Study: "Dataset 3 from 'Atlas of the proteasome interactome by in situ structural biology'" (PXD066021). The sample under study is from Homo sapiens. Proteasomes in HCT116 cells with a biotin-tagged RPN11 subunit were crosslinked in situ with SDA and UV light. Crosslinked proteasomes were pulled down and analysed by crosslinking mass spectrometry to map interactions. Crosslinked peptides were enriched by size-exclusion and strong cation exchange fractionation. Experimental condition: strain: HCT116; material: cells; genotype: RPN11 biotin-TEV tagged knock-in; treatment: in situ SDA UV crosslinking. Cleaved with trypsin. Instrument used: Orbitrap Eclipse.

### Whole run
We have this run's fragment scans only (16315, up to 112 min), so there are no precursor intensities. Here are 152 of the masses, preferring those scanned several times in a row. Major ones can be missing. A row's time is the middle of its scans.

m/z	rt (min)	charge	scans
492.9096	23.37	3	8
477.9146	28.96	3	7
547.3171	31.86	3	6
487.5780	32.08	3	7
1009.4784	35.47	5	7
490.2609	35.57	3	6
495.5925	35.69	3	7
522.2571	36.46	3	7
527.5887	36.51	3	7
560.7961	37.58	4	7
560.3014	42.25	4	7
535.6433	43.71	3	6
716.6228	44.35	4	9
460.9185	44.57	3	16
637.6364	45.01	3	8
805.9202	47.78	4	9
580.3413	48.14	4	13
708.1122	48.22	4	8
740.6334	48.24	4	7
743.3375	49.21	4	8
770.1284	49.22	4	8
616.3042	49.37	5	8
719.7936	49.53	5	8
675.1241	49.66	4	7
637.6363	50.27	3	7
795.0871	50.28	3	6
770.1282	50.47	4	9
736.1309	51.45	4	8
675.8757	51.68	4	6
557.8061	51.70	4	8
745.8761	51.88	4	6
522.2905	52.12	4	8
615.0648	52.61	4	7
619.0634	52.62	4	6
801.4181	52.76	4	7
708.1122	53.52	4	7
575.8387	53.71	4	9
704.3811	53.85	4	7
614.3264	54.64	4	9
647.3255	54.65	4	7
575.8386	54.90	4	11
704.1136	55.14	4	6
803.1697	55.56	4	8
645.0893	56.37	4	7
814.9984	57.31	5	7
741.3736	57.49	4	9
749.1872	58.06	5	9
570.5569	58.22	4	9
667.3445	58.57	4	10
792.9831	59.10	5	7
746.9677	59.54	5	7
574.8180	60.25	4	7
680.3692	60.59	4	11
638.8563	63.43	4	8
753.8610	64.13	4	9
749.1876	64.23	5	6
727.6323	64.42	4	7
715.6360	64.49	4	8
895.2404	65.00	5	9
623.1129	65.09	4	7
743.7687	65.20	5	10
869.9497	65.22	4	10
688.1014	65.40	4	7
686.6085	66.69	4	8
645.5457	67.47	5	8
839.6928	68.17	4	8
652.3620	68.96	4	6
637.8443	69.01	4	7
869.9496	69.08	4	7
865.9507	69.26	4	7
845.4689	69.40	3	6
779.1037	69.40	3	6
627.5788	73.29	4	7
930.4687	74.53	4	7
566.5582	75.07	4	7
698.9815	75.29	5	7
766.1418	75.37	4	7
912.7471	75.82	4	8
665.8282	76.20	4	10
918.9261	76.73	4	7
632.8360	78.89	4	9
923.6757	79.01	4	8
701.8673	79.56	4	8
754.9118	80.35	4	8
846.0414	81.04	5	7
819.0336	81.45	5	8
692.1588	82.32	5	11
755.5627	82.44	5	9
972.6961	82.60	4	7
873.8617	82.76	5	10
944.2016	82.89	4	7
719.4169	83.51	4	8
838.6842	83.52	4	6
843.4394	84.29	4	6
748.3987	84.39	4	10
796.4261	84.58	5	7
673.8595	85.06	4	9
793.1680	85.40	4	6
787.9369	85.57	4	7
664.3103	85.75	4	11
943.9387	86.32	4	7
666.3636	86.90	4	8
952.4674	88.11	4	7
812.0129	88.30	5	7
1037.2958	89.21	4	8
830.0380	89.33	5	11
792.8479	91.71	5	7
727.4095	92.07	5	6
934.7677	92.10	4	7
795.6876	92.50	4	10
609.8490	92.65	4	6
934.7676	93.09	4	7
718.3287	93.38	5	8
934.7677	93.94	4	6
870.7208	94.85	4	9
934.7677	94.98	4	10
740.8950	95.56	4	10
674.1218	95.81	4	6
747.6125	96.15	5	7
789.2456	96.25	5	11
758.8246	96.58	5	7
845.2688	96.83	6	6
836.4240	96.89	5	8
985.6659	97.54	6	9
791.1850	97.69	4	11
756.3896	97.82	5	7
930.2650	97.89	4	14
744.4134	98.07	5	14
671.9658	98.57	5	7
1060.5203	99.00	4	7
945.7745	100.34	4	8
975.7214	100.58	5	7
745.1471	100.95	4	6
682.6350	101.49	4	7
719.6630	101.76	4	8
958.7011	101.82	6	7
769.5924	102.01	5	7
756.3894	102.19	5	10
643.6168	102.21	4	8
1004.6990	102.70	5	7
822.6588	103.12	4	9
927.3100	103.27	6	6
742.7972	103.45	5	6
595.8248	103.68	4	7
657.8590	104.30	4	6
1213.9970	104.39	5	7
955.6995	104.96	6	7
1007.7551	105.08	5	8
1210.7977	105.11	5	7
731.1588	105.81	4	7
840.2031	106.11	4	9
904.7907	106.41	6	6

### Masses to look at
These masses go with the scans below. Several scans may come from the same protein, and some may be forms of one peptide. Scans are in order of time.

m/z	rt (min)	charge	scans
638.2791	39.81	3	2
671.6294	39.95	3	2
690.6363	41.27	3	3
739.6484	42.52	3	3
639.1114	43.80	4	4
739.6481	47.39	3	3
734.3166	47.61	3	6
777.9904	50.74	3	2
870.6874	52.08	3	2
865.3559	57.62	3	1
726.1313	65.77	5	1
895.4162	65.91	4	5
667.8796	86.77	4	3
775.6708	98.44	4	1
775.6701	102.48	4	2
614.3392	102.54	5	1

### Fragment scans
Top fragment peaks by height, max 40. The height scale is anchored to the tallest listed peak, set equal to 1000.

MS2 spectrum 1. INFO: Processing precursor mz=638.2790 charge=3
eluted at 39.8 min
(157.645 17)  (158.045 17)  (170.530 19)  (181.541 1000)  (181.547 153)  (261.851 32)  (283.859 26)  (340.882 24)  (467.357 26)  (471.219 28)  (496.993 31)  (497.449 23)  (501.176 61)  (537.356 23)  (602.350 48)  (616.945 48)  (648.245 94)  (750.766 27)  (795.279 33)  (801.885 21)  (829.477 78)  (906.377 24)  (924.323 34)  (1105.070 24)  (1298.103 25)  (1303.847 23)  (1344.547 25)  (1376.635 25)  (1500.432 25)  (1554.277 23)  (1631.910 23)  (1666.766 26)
First choice: HM(ox)SEFM(ox)EC(cam)NLNELVK
Certainty: 90%
Ion assignments: b5 at 648.25; y7 at 829.48; b4 at 501.18; parent-CH4SO+++ at 616.95; y5 at 602.35; b7 at 924.32; b6 at 795.28

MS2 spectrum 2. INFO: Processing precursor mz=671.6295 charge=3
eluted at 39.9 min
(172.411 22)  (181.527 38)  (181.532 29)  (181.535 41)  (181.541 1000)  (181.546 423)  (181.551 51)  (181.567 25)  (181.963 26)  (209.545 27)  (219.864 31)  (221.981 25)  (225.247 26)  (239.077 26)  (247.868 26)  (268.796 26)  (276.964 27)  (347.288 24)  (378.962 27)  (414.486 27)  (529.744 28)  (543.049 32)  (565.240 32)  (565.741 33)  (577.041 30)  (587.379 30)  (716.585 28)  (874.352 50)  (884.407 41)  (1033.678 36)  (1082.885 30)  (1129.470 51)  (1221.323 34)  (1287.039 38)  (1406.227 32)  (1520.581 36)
First choice: PHIFQTC(cam)PSANYFDC(cam)R
Certainty: 60%
Alternative assignments: other 40%
Ion assignments: y9 at 1129.47; y6 at 874.35; b7 at 884.41; y9++ 13C at 565.74; y9++ at 565.24

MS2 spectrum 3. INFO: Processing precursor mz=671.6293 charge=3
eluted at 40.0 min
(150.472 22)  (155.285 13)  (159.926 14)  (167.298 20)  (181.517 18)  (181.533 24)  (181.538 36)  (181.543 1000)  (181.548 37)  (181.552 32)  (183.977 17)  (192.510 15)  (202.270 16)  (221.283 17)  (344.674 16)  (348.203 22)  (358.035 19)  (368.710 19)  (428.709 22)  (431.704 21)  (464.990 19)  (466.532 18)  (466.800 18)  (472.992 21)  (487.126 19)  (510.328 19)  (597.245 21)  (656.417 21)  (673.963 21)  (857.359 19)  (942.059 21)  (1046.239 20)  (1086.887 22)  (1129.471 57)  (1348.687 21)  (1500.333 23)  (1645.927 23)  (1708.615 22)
First choice: PHIFQTC(cam)PSANYFDC(cam)R
Certainty: 60%
Alternative assignments: other 40%
Ion assignments: y9 at 1129.47; b3 at 348.20; y4 at 597.25

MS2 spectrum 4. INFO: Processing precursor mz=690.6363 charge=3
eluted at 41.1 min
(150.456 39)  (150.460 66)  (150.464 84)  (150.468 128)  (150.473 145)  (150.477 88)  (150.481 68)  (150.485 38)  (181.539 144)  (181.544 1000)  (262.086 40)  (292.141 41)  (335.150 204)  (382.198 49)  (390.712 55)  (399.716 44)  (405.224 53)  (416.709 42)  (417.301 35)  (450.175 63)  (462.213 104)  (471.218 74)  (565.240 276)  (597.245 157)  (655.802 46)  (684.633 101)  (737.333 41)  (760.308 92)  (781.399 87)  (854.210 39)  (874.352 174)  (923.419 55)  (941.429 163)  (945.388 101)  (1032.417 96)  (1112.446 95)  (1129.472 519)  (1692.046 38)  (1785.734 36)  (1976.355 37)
First choice: GPHIFQTC(cam)PSANYFDC(cam)R
Certainty: 99%
Ion assignments: y9 at 1129.47; y9++ at 565.24; y2 at 335.15; y6 at 874.35; b8 at 941.43; y4 at 597.25; b8-H2O++ at 462.21; y7 at 945.39; parent-H2O+++ at 684.63; y8 at 1032.42; y9-NH3 at 1112.45; y5 at 760.31; b7 at 781.40; b8++ at 471.22; y3 at 450.18; b8-H2O at 923.42; b4 at 405.22; b7-H2O++ at 382.20; b12++ at 655.80; b3 at 292.14; b13++ at 737.33; int. TC(cam) at 262.09

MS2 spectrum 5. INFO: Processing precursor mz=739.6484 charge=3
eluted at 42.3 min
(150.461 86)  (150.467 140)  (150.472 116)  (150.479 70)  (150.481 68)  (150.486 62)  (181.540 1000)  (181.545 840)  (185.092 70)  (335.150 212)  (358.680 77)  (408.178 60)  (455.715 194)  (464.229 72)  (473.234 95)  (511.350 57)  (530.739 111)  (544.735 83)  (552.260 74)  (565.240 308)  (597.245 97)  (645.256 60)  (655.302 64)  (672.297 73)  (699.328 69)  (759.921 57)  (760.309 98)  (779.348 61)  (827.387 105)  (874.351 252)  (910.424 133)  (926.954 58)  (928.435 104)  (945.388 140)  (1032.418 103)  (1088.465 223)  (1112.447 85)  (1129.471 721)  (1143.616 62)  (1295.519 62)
Against scan 4, this peptide measures about 147.04 Da heavier. The peaks in common include that scan's y2, y4, y5, y6, y7, y8, y9 and y9++. Moved by the same mass, divided by the ion's charge: scan 4's b4 to 552.26 (b5 here), b7 to 928.44 (b8 here), b8 to 1088.47 (b9 here), b8++ to 544.74 (b9++ here).
First choice: M(ox)GPHIFQTC(cam)PSANYFDC(cam)R
Certainty: 80%
Alternative assignments: MGP(ox)HIFQTC(cam)PSANYFDC(cam)R 10%; MGPH(ox)IFQTC(cam)PSANYFDC(cam)R 10%
These differ only in where the modification sits.
Ion assignments (top candidate): y9 at 1129.47; y9++ at 565.24; y6 at 874.35; b9 at 1088.47; y2 at 335.15; b8-H2O++ at 455.72; y7 at 945.39; b8-H2O at 910.42; b7 at 827.39; b8 at 928.44; y8 at 1032.42; y5 at 760.31; y4 at 597.25; y9-NH3 at 1112.45; b9++ at 544.74; b5 at 552.26; b12++ at 672.30; int. PS at 185.09; b6 at 699.33; y10++ at 645.26

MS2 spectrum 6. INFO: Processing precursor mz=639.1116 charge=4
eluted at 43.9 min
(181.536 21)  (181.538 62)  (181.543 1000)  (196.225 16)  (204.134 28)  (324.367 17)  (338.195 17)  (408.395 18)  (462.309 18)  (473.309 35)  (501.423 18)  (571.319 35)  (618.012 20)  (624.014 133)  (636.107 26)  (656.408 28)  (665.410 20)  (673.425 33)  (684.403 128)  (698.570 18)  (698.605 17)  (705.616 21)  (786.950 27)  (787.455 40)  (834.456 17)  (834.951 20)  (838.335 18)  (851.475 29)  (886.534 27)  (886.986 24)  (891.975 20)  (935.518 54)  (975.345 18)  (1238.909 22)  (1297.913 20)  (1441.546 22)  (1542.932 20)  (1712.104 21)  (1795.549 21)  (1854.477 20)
First choice: ALRETLPAEQDLTTKNVSIGIVGK
Certainty: 90%
Ion assignments: y18+++ at 624.01; b6 at 684.40; y18++ at 935.52; y15++ 13C at 787.46; y5 at 473.31; b5 at 571.32; y7 at 673.43; y16++ at 851.48; a6 at 656.41; y2 at 204.13; y15++ at 786.95; y9 at 886.53; y17++ at 886.99; b15++ 13C at 834.95; y13++ at 665.41; b15++ at 834.46

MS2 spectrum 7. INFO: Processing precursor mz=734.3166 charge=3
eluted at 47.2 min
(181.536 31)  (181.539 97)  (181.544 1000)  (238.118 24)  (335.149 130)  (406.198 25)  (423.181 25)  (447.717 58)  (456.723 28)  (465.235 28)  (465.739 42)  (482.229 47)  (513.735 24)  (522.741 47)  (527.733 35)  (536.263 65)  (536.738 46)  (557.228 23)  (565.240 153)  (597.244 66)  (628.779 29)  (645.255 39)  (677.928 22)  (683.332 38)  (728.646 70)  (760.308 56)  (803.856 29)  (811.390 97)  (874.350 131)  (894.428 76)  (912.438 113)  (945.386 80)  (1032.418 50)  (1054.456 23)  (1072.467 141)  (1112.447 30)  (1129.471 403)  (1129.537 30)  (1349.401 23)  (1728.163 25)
Against scan 4, the neutral mass is about 131.04 Da heavier. Recurring here: scan 4's y2, y4, y5, y6, y7, y8, y9 and y9++. Shifted by that mass, divided by the ion's charge: scan 4's b3 to 423.18 (b4 here), b4 to 536.26 (b5 here), b7 to 912.44 (b8 here), b8 to 1072.47 (b9 here), b8++ to 536.74 (b9++ here).
First choice: MGPHIFQTC(cam)PSANYFDC(cam)R
Certainty: 99%
Ion assignments: y9 at 1129.47; y9++ at 565.24; b9 at 1072.47; y6 at 874.35; y2 at 335.15; b8 at 912.44; b7 at 811.39; y7 at 945.39; b8-H2O at 894.43; parent-NH3+++ at 728.65; y4 at 597.24; b5 at 536.26; b8-H2O++ at 447.72; y5 at 760.31; y8 at 1032.42; b9++ at 536.74; y10++ at 645.26; b6 at 683.33; b9-H2O++ at 527.73; y9-NH3 at 1112.45; b11++ at 628.78; b8++ at 456.72; b4 at 423.18; b7++ at 406.20; b9-H2O at 1054.46

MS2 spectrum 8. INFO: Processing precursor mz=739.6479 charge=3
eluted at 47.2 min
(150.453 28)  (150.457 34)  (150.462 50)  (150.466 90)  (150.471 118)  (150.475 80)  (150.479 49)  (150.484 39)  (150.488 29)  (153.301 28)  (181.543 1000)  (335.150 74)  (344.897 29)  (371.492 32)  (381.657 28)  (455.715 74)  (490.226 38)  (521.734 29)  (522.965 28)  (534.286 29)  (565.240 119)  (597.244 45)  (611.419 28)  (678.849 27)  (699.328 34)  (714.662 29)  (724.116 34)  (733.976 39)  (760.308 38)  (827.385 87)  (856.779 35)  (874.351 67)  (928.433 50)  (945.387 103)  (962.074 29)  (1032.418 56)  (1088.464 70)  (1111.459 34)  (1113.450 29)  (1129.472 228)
Against scan 7, the neutral mass is about 15.99 Da heavier. Shared peaks include scan 7's y2, y4, y5, y6, y7, y8, y9 and y9++. Shifted by that mass: scan 7's b6 to 699.33, b7 to 827.39, b8 to 928.43, b9 to 1088.46.
First choice: M(ox)GPHIFQTC(cam)PSANYFDC(cam)R
Certainty: 85%
Alternative assignments: MGP(ox)HIFQTC(cam)PSANYFDC(cam)R 5%; MGPH(ox)IFQTC(cam)PSANYFDC(cam)R 5%
These differ only in where the modification sits.
Ion assignments (top candidate): y9 at 1129.47; y9++ at 565.24; y7 at 945.39; b7 at 827.39; b8-H2O++ at 455.72; y2 at 335.15; b9 at 1088.46; y6 at 874.35; y8 at 1032.42; b8 at 928.43; y4 at 597.24; parent-NH3+++ at 733.98; y5 at 760.31; b6 at 699.33; y9-H2O at 1111.46

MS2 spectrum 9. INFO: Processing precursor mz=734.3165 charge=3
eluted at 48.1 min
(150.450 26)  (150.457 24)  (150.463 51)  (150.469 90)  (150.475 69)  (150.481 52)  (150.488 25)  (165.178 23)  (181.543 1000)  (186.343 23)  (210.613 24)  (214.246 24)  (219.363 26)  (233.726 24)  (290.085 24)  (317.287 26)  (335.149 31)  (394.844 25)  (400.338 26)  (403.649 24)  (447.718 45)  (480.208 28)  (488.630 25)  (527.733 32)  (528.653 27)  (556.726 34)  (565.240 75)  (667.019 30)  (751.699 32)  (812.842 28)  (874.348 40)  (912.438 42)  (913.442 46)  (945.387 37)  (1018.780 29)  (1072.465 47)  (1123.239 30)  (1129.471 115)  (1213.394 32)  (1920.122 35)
Same precursor as scan 7. The peaks in common include scan 7's b8, b9, y2, y6, y7, y9 and y9++.
First choice: MGPHIFQTC(cam)PSANYFDC(cam)R
Certainty: 90%
Ion assignments: y9 at 1129.47; y9++ at 565.24; b9 at 1072.47; b8 13C at 913.44; b8-H2O++ at 447.72; b8 at 912.44; y6 at 874.35; y7 at 945.39; y9-NH3++ at 556.73; b9-H2O++ at 527.73; y2 at 335.15

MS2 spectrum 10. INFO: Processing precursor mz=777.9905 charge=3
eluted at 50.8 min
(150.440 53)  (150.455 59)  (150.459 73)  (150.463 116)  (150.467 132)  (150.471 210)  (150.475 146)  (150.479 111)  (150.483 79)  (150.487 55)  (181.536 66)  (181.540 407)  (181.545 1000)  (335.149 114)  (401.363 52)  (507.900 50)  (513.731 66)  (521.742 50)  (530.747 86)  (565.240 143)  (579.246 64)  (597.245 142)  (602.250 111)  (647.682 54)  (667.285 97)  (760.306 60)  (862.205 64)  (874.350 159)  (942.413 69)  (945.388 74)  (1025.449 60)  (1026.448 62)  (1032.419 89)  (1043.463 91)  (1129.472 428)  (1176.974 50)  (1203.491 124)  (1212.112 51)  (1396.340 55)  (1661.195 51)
Relative to scan 8, this peptide measures about 115.03 Da heavier. Recurring here: that scan's y2, y4, y5, y6, y7, y8, y9 and y9++. Shifted by that mass: that scan's b7 to 942.41 (b8 here), b8 to 1043.46 (b9 here), b9 to 1203.49 (b10 here).
First choice: DM(ox)GPHIFQTC(cam)PSANYFDC(cam)R
Certainty: 90%
Ion assignments: y9 at 1129.47; y6 at 874.35; y9++ at 565.24; y4 at 597.25; b10 at 1203.49; y2 at 335.15; b10++ at 602.25; b6 at 667.29; b9 at 1043.46; y8 at 1032.42; y7 at 945.39; b8 at 942.41; b9-H2O 13C at 1026.45; y5 at 760.31; b9-H2O at 1025.45

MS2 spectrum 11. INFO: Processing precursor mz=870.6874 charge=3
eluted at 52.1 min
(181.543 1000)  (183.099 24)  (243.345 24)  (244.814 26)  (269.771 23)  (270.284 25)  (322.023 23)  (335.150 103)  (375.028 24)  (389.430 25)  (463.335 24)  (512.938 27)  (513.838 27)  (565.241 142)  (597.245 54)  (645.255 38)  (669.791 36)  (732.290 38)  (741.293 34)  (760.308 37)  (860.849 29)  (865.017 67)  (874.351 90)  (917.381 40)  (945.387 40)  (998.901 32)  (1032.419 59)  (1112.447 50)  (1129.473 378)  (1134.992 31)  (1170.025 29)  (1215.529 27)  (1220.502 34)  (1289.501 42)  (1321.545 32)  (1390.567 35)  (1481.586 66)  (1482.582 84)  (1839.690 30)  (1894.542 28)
Relative to scan 10, this peptide measures about 278.09 Da heavier. Recurring here: scan 10's y2, y4, y5, y6, y8, y9 and y9++. Shifted by that mass, divided by the ion's charge: scan 10's b8 to 1220.50 (b10 here), b9 to 1321.55 (b11 here), b10 to 1481.59 (b12 here), b10++ to 741.29 (b12++ here).
First choice: YDDM(ox)GPHIFQTC(cam)PSANYFDC(cam)R
Certainty: 85%
Alternative assignments: other 15%
Ion assignments: y9 at 1129.47; y9++ at 565.24; y2 at 335.15; y6 at 874.35; b12 13C at 1482.58; parent-NH3+++ at 865.02; b12 at 1481.59; y8 at 1032.42; y4 at 597.25; y9-NH3 at 1112.45; y10 at 1289.50; y10++ at 645.26; b12-H2O++ at 732.29; y5 at 760.31; b12++ at 741.29; b10 at 1220.50; b17-NH3++ at 998.90; b11 at 1321.55

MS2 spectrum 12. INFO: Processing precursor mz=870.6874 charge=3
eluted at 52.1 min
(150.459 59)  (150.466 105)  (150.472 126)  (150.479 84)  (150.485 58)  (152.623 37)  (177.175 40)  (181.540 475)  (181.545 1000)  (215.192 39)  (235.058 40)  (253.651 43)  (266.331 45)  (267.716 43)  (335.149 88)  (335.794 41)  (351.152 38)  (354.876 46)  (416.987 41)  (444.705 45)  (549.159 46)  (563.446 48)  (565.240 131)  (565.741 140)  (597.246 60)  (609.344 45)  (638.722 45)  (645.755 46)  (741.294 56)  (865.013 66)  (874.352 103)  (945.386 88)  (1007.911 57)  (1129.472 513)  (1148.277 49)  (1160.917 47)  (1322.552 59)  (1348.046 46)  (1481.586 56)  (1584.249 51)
Same precursor as scan 11 and at about the same time. Recurring here: scan 11's b12, b12++, y2, y4, y6, y9 and y9++.
First choice: YDDM(ox)GPHIFQTC(cam)PSANYFDC(cam)R
Certainty: 85%
Alternative assignments: other 15%
Ion assignments: y9 at 1129.47; y9++ 13C at 565.74; y9++ at 565.24; y6 at 874.35; y2 at 335.15; parent-NH3+++ at 865.01; y4 at 597.25; b12++ at 741.29; b12 at 1481.59

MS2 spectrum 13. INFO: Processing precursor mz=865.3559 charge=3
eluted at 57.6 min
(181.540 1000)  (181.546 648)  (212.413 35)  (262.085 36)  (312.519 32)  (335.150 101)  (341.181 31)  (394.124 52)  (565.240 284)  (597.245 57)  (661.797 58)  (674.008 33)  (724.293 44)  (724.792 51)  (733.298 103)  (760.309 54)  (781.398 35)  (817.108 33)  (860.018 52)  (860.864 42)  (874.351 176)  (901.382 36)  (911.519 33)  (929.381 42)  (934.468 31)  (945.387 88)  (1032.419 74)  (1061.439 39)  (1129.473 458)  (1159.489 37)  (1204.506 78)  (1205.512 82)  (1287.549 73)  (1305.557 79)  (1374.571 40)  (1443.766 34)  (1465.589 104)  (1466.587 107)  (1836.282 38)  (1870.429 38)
Compared with scan 11, the neutral mass is about 15.99 Da lighter. Recurring here: that scan's y2, y4, y5, y6, y8, y9 and y9++. Shifted by that mass, divided by the ion's charge: scan 11's b10 to 1204.51, b11 to 1305.56, b12 to 1465.59, b12++ to 733.30.
First choice: YDDMGPHIFQTC(cam)PSANYFDC(cam)R
Certainty: 99%
Ion assignments: y9 at 1129.47; y9++ at 565.24; y6 at 874.35; b12 13C at 1466.59; b12 at 1465.59; b12++ at 733.30; y2 at 335.15; y7 at 945.39; b10 13C at 1205.51; b11 at 1305.56; b10 at 1204.51; y8 at 1032.42; b11-H2O at 1287.55; y4 at 597.25; y5 at 760.31; b3 at 394.12; b12-H2O++ 13C at 724.79; b12-H2O++ at 724.29; b15++ at 860.86; b8 at 929.38; int. TC(cam) at 262.09; a8 at 901.38

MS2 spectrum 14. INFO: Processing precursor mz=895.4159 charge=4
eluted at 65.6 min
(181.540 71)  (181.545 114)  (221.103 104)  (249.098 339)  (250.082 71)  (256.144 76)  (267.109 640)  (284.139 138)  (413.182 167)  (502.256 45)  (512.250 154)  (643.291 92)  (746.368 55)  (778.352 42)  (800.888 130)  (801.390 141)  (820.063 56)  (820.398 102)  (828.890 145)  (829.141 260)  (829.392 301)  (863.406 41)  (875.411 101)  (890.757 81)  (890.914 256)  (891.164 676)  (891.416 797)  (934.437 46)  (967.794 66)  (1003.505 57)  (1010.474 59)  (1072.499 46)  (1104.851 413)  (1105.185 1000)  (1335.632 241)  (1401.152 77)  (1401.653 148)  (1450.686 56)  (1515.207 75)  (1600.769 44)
First choice: EHPWEVMPDLYFYRDPEEIEKEEQAAAEK
Certainty: 90%
Ion assignments: y27+++ 13C at 1105.19; parent-NH3++++ 13C at 891.42; parent-NH3++++ at 891.16; b2 at 267.11; y27+++ at 1104.85; b2-H2O at 249.10; y27++++ 13C2 at 829.39; y27++++ 13C at 829.14; parent-H2O++++ at 890.91; y22++ at 1335.63; int. PWE at 413.18; int. PWEV at 512.25; y23++ 13C at 1401.65; y27++++ at 828.89; y14++ 13C at 801.39; int. PW at 284.14; y14++ at 800.89; y20+++ 13C at 820.40; y8 at 875.41; int. PWEVM at 643.29; y22+++ at 890.76; y23++ at 1401.15; int. PW-CO at 256.14; y25++ at 1515.21; y25+++ at 1010.47; y9 at 1003.51; y20+++ at 820.06; y24++ at 1450.69; y7 at 746.37; y23+++ at 934.44; y26+++ at 1072.50; y9++ at 502.26; y14 at 1600.77; b6 at 778.35

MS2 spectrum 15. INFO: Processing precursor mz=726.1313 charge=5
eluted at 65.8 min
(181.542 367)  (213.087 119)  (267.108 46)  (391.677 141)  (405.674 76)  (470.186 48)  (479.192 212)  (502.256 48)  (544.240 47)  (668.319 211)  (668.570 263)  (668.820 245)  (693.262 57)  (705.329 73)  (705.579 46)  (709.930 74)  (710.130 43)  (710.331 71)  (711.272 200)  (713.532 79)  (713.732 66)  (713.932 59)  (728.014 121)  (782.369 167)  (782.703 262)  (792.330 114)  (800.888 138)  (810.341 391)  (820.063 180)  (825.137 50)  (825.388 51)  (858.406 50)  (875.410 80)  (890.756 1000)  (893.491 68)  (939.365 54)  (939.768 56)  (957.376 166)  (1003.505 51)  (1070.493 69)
First choice: EHPW(diox)EVM(ox)PDLYFYRDPEEIEKEEQAAAEK
Certainty: 40%
Alternative assignments: other 60%
Ion assignments: y22+++ at 890.76; b6 at 810.34; y19+++ 13C at 782.70; b7++ at 479.19; b5 at 711.27; y20+++ at 820.06; y19+++ at 782.37; b7 at 957.38; y14++ at 800.89; y18+++ at 728.01; int. PD at 213.09; b6-H2O at 792.33; y8 at 875.41; b6++ at 405.67; b5-H2O at 693.26; y23+++ at 939.77; b7-H2O at 939.37; y9 at 1003.51; y15++ at 858.41; y9++ at 502.26; b7-H2O++ at 470.19; int. PW(diox)EV at 544.24; b2 at 267.11

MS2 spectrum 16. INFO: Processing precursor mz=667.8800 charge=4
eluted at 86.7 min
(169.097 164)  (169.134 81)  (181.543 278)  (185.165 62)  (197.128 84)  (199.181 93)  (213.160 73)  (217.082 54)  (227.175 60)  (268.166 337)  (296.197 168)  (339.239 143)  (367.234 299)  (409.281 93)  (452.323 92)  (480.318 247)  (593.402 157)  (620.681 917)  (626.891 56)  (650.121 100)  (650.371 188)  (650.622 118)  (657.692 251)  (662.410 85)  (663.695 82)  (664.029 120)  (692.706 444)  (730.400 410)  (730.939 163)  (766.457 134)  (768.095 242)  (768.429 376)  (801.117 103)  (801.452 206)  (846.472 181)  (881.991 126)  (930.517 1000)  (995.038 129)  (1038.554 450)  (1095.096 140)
First choice: APVVLLSEPAC(cam)AHALEALATLLRPR
Certainty: 99%
Ion assignments: y17++ at 930.52; y17+++ at 620.68; y19++ at 1038.55; y19+++ at 692.71; y20+++ at 730.40; y21+++ 13C at 768.43; b3 at 268.17; b4 at 367.23; b5 at 480.32; y21+++ at 768.10; y22+++ 13C at 801.45; y24++++ 13C at 650.37; y15++ at 846.47; int. PVV at 296.20; b2 at 169.10; y13++ at 730.94; b6 at 593.40; a4 at 339.24; y20++ at 1095.10; y14++ at 766.46; y18++ at 995.04; y16++ at 881.99; y18+++ 13C at 664.03; y24++++ 13C2 at 650.62; y22+++ at 801.12; y24++++ at 650.12; int. PVVL at 409.28; int. LL-CO at 199.18; a5 at 452.32; y12++ at 662.41; int. PV at 197.13; y18+++ at 663.70; int. PV-CO at 169.13; int. VL at 213.16; int. VL-CO at 185.17; int. LL at 227.18; y11++ at 626.89; int. SE at 217.08

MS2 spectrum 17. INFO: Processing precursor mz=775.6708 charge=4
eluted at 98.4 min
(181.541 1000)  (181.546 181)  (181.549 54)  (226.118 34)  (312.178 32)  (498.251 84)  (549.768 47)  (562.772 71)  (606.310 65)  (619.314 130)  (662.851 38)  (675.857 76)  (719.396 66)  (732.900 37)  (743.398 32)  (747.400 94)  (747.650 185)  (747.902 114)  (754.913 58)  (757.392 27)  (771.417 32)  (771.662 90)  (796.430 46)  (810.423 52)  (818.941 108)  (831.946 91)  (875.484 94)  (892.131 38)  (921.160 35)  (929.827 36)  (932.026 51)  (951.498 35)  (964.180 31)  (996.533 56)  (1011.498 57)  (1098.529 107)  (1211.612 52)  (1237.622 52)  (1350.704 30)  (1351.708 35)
First choice: IPQVTTHW(diox)LEILQALLLSSNQELQHR
Certainty: 80%
Alternative assignments: other 20%
Ion assignments: y25++++ 13C at 747.65; b10++ at 619.31; y25++++ 13C2 at 747.90; y14++ at 818.94; y9 at 1098.53; y15++ at 875.48; y25++++ at 747.40; b14++ at 831.95; parent-NH3++++ 13C at 771.66; b8++ at 498.25; b11++ at 675.86; y12++ at 719.40; y10++ at 606.31; y13++ at 754.91; y8 at 1011.50; y10 at 1211.61; y6 at 810.42; b10 at 1237.62; y16++ at 932.03; y9++ at 549.77; b13++ at 796.43; y11++ at 662.85; y23+++ at 921.16; b11 13C at 1351.71; int. PQ at 226.12; parent-NH3++++ at 771.42; y2 at 312.18; b11 at 1350.70

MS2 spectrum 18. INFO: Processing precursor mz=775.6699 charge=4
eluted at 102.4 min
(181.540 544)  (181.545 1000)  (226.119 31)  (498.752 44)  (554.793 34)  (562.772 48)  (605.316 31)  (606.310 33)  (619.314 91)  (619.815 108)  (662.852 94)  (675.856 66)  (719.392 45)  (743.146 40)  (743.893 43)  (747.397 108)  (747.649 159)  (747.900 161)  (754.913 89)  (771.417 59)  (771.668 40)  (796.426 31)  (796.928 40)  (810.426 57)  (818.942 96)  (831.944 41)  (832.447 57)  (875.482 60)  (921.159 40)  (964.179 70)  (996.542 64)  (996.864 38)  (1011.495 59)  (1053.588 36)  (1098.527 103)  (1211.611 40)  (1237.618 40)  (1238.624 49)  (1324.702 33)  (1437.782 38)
First choice: IPQVTTHW(diox)LEILQALLLSSNQELQHR
Certainty: 35%
Alternative assignments: other 65%
Ion assignments: y25++++ 13C2 at 747.90; y25++++ 13C at 747.65; b10++ 13C at 619.82; y25++++ at 747.40; y9 at 1098.53; y14++ at 818.94; y11++ at 662.85; b10++ at 619.31; y13++ at 754.91; b11++ at 675.86; y17++ at 996.54; y15++ at 875.48; parent-NH3++++ at 771.42; y8 at 1011.50; y6 at 810.43; b14++ 13C at 832.45; b10 13C at 1238.62; y12++ at 719.39; b14++ at 831.94; b13++ 13C at 796.93; b10 at 1237.62; parent-NH3++++ 13C at 771.67; y10 at 1211.61; y23+++ at 921.16; y12 at 1437.78; b9++ at 554.79; y10++ at 606.31; y11 at 1324.70; b13++ at 796.43

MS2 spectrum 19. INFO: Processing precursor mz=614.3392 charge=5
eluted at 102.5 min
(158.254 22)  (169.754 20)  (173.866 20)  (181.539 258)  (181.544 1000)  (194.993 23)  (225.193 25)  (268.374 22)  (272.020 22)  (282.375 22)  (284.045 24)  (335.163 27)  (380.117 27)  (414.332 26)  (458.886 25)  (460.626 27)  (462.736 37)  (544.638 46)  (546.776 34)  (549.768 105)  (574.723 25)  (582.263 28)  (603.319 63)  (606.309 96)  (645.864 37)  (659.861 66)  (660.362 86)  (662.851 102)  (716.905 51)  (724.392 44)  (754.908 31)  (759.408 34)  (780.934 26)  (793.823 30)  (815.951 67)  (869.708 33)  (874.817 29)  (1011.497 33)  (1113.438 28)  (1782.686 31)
First choice: IPQVTTHWLEILQALLLSSNQELQHR
Certainty: 90%
Ion assignments: y9++ at 549.77; y11++ at 662.85; y10++ at 606.31; b11++ 13C at 660.36; b14++ at 815.95; b11++ at 659.86; b10++ at 603.32; y7++ at 462.74; b7-H2O at 759.41; y8 at 1011.50; y13++ at 754.91

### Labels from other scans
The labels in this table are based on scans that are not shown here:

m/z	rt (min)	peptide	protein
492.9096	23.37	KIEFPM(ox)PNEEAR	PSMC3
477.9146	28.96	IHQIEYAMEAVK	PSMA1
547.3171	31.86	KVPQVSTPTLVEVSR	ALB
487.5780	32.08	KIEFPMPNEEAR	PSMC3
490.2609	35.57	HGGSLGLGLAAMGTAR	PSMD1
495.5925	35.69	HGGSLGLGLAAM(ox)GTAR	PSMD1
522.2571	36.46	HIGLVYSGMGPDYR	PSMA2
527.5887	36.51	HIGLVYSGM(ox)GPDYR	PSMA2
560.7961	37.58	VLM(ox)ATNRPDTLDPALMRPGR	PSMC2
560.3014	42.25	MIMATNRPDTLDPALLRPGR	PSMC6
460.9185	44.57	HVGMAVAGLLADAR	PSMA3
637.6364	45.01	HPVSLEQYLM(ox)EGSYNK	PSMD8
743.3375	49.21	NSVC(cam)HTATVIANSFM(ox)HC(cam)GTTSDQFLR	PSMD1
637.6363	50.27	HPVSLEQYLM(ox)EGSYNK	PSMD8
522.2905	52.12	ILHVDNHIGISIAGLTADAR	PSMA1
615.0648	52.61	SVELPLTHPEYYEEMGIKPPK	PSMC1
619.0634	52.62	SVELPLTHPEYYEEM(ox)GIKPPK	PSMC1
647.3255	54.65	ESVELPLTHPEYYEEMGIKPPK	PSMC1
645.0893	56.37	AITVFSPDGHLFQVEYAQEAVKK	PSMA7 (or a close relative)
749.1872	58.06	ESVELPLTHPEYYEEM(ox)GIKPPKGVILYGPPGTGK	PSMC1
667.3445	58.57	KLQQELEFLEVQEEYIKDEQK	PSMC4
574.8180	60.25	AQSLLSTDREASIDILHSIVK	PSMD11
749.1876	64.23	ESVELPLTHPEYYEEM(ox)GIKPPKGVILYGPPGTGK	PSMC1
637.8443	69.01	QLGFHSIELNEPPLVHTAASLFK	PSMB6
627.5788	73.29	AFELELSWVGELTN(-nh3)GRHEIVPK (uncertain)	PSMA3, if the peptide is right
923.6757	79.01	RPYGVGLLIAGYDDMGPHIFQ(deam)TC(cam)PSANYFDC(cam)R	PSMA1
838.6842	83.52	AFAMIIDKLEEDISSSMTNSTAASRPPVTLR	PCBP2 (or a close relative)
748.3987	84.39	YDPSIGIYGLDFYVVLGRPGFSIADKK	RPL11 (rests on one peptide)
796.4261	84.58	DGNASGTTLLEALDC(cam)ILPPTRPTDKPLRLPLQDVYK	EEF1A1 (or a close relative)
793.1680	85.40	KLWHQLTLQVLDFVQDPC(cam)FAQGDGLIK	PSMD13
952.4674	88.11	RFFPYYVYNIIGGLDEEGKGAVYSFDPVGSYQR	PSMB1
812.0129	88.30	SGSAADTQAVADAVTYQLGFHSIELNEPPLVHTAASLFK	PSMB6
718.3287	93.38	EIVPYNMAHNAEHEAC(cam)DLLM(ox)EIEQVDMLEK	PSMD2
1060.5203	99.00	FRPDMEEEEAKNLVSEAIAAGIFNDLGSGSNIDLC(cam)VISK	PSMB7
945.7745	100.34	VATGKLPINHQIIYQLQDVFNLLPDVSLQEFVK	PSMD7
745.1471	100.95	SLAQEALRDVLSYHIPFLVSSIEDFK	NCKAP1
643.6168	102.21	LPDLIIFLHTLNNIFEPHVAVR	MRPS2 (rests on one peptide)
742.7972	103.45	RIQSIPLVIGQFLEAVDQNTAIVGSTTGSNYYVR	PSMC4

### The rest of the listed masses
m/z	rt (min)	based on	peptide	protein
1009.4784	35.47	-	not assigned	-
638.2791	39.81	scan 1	HM(ox)SEFM(ox)EC(cam)NLNELVK	PSMA1
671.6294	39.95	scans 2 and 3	PHIFQTC(cam)PSANYFDC(cam)R (uncertain)	PSMA1, if the peptide is right
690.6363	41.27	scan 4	GPHIFQTC(cam)PSANYFDC(cam)R	PSMA1
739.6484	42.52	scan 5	M(ox)GPHIFQTC(cam)PSANYFDC(cam)R (site uncertain)	PSMA1
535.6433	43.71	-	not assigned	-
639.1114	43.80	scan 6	ALRETLPAEQDLTTKNVSIGIVGK	PSMA1
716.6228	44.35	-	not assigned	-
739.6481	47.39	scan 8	M(ox)GPHIFQTC(cam)PSANYFDC(cam)R (site uncertain)	PSMA1
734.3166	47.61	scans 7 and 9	MGPHIFQTC(cam)PSANYFDC(cam)R	PSMA1
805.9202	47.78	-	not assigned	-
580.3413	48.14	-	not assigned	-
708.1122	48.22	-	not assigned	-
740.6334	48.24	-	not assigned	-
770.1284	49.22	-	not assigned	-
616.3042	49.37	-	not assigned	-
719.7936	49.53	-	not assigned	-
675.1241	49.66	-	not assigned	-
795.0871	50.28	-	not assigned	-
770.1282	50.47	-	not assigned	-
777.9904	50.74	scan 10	DM(ox)GPHIFQTC(cam)PSANYFDC(cam)R	PSMA1
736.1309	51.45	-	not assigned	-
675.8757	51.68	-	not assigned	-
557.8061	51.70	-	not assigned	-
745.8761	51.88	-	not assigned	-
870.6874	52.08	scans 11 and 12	YDDM(ox)GPHIFQTC(cam)PSANYFDC(cam)R	PSMA1
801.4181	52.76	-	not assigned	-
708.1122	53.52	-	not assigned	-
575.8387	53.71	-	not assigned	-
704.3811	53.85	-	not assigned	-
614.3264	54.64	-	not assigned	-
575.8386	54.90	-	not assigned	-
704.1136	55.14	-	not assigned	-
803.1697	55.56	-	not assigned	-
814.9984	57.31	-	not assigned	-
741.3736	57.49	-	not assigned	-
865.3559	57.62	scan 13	YDDMGPHIFQTC(cam)PSANYFDC(cam)R	PSMA1
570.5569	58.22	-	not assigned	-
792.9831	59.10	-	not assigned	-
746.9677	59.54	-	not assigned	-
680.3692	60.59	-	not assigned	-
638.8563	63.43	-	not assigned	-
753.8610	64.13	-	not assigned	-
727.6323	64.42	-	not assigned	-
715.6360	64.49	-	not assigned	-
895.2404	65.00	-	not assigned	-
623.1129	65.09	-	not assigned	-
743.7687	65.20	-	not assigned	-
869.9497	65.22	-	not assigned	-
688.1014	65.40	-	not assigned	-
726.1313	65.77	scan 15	EHPW(diox)EVM(ox)PDLYFYRDPEEIEKEEQAAAEK (only a guess)	RPSA2 (or a close relative), if the peptide is right
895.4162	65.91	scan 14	EHPWEVMPDLYFYRDPEEIEKEEQAAAEK	RPSA2 (or a close relative)
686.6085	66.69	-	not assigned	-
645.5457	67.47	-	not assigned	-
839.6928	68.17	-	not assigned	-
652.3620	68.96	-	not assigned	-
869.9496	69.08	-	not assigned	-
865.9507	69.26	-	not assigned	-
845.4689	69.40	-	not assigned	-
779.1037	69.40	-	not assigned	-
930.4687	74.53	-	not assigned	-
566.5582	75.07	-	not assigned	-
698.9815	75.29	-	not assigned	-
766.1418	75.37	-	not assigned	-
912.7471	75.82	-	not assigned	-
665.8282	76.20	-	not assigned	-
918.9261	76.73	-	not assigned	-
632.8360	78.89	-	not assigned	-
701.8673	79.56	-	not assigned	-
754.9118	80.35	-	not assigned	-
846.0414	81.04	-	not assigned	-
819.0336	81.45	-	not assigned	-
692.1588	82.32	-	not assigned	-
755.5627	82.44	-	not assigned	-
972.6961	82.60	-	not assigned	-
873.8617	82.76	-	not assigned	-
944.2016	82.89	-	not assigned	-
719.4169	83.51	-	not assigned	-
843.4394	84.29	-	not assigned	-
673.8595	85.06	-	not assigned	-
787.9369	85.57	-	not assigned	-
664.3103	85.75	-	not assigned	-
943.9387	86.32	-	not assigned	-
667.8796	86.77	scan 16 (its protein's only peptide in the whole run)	APVVLLSEPAC(cam)AHALEALATLLRPR	DPH2 (rests on one peptide)
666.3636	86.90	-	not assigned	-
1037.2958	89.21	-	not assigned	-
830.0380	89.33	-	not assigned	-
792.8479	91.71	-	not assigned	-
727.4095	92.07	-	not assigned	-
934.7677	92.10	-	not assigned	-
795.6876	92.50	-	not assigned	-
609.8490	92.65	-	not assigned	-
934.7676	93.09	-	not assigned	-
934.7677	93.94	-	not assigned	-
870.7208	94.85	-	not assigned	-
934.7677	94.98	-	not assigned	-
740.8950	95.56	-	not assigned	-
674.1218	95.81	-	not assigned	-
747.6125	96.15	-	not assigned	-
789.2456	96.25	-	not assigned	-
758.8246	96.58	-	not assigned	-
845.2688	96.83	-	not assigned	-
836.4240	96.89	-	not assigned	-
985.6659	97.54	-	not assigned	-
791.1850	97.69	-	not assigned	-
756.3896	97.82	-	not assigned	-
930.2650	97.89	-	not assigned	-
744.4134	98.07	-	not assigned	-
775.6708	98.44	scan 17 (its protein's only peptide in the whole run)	IPQVTTHW(diox)LEILQALLLSSNQELQHR (uncertain)	UNC45A, if the peptide is right (rests on one peptide)
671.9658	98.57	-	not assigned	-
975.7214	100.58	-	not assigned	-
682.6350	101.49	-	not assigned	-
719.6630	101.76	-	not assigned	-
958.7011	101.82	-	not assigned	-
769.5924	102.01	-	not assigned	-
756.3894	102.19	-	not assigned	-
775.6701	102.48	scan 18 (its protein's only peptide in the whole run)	IPQVTTHW(diox)LEILQALLLSSNQELQHR (only a guess)	UNC45A, if the peptide is right (rests on one peptide)
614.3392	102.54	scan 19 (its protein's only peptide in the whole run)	IPQVTTHWLEILQALLLSSNQELQHR	UNC45A (rests on one peptide)
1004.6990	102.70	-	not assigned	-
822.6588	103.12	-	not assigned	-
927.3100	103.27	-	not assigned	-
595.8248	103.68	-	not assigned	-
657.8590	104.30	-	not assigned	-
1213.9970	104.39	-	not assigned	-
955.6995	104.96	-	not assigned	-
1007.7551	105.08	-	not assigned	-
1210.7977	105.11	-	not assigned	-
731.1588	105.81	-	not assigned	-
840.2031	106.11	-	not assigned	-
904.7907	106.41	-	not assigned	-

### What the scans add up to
- Scans 1, 4, 5, 6, 7, 8, 9, 10, 11, 12 and 13: 6 peptides of Proteasome subunit alpha type-1 (PSMA1, P25786). These scans cover residues 137-157, 175-189 and 194-217 of its 263 residues. Scans 2 and 3 may belong here too.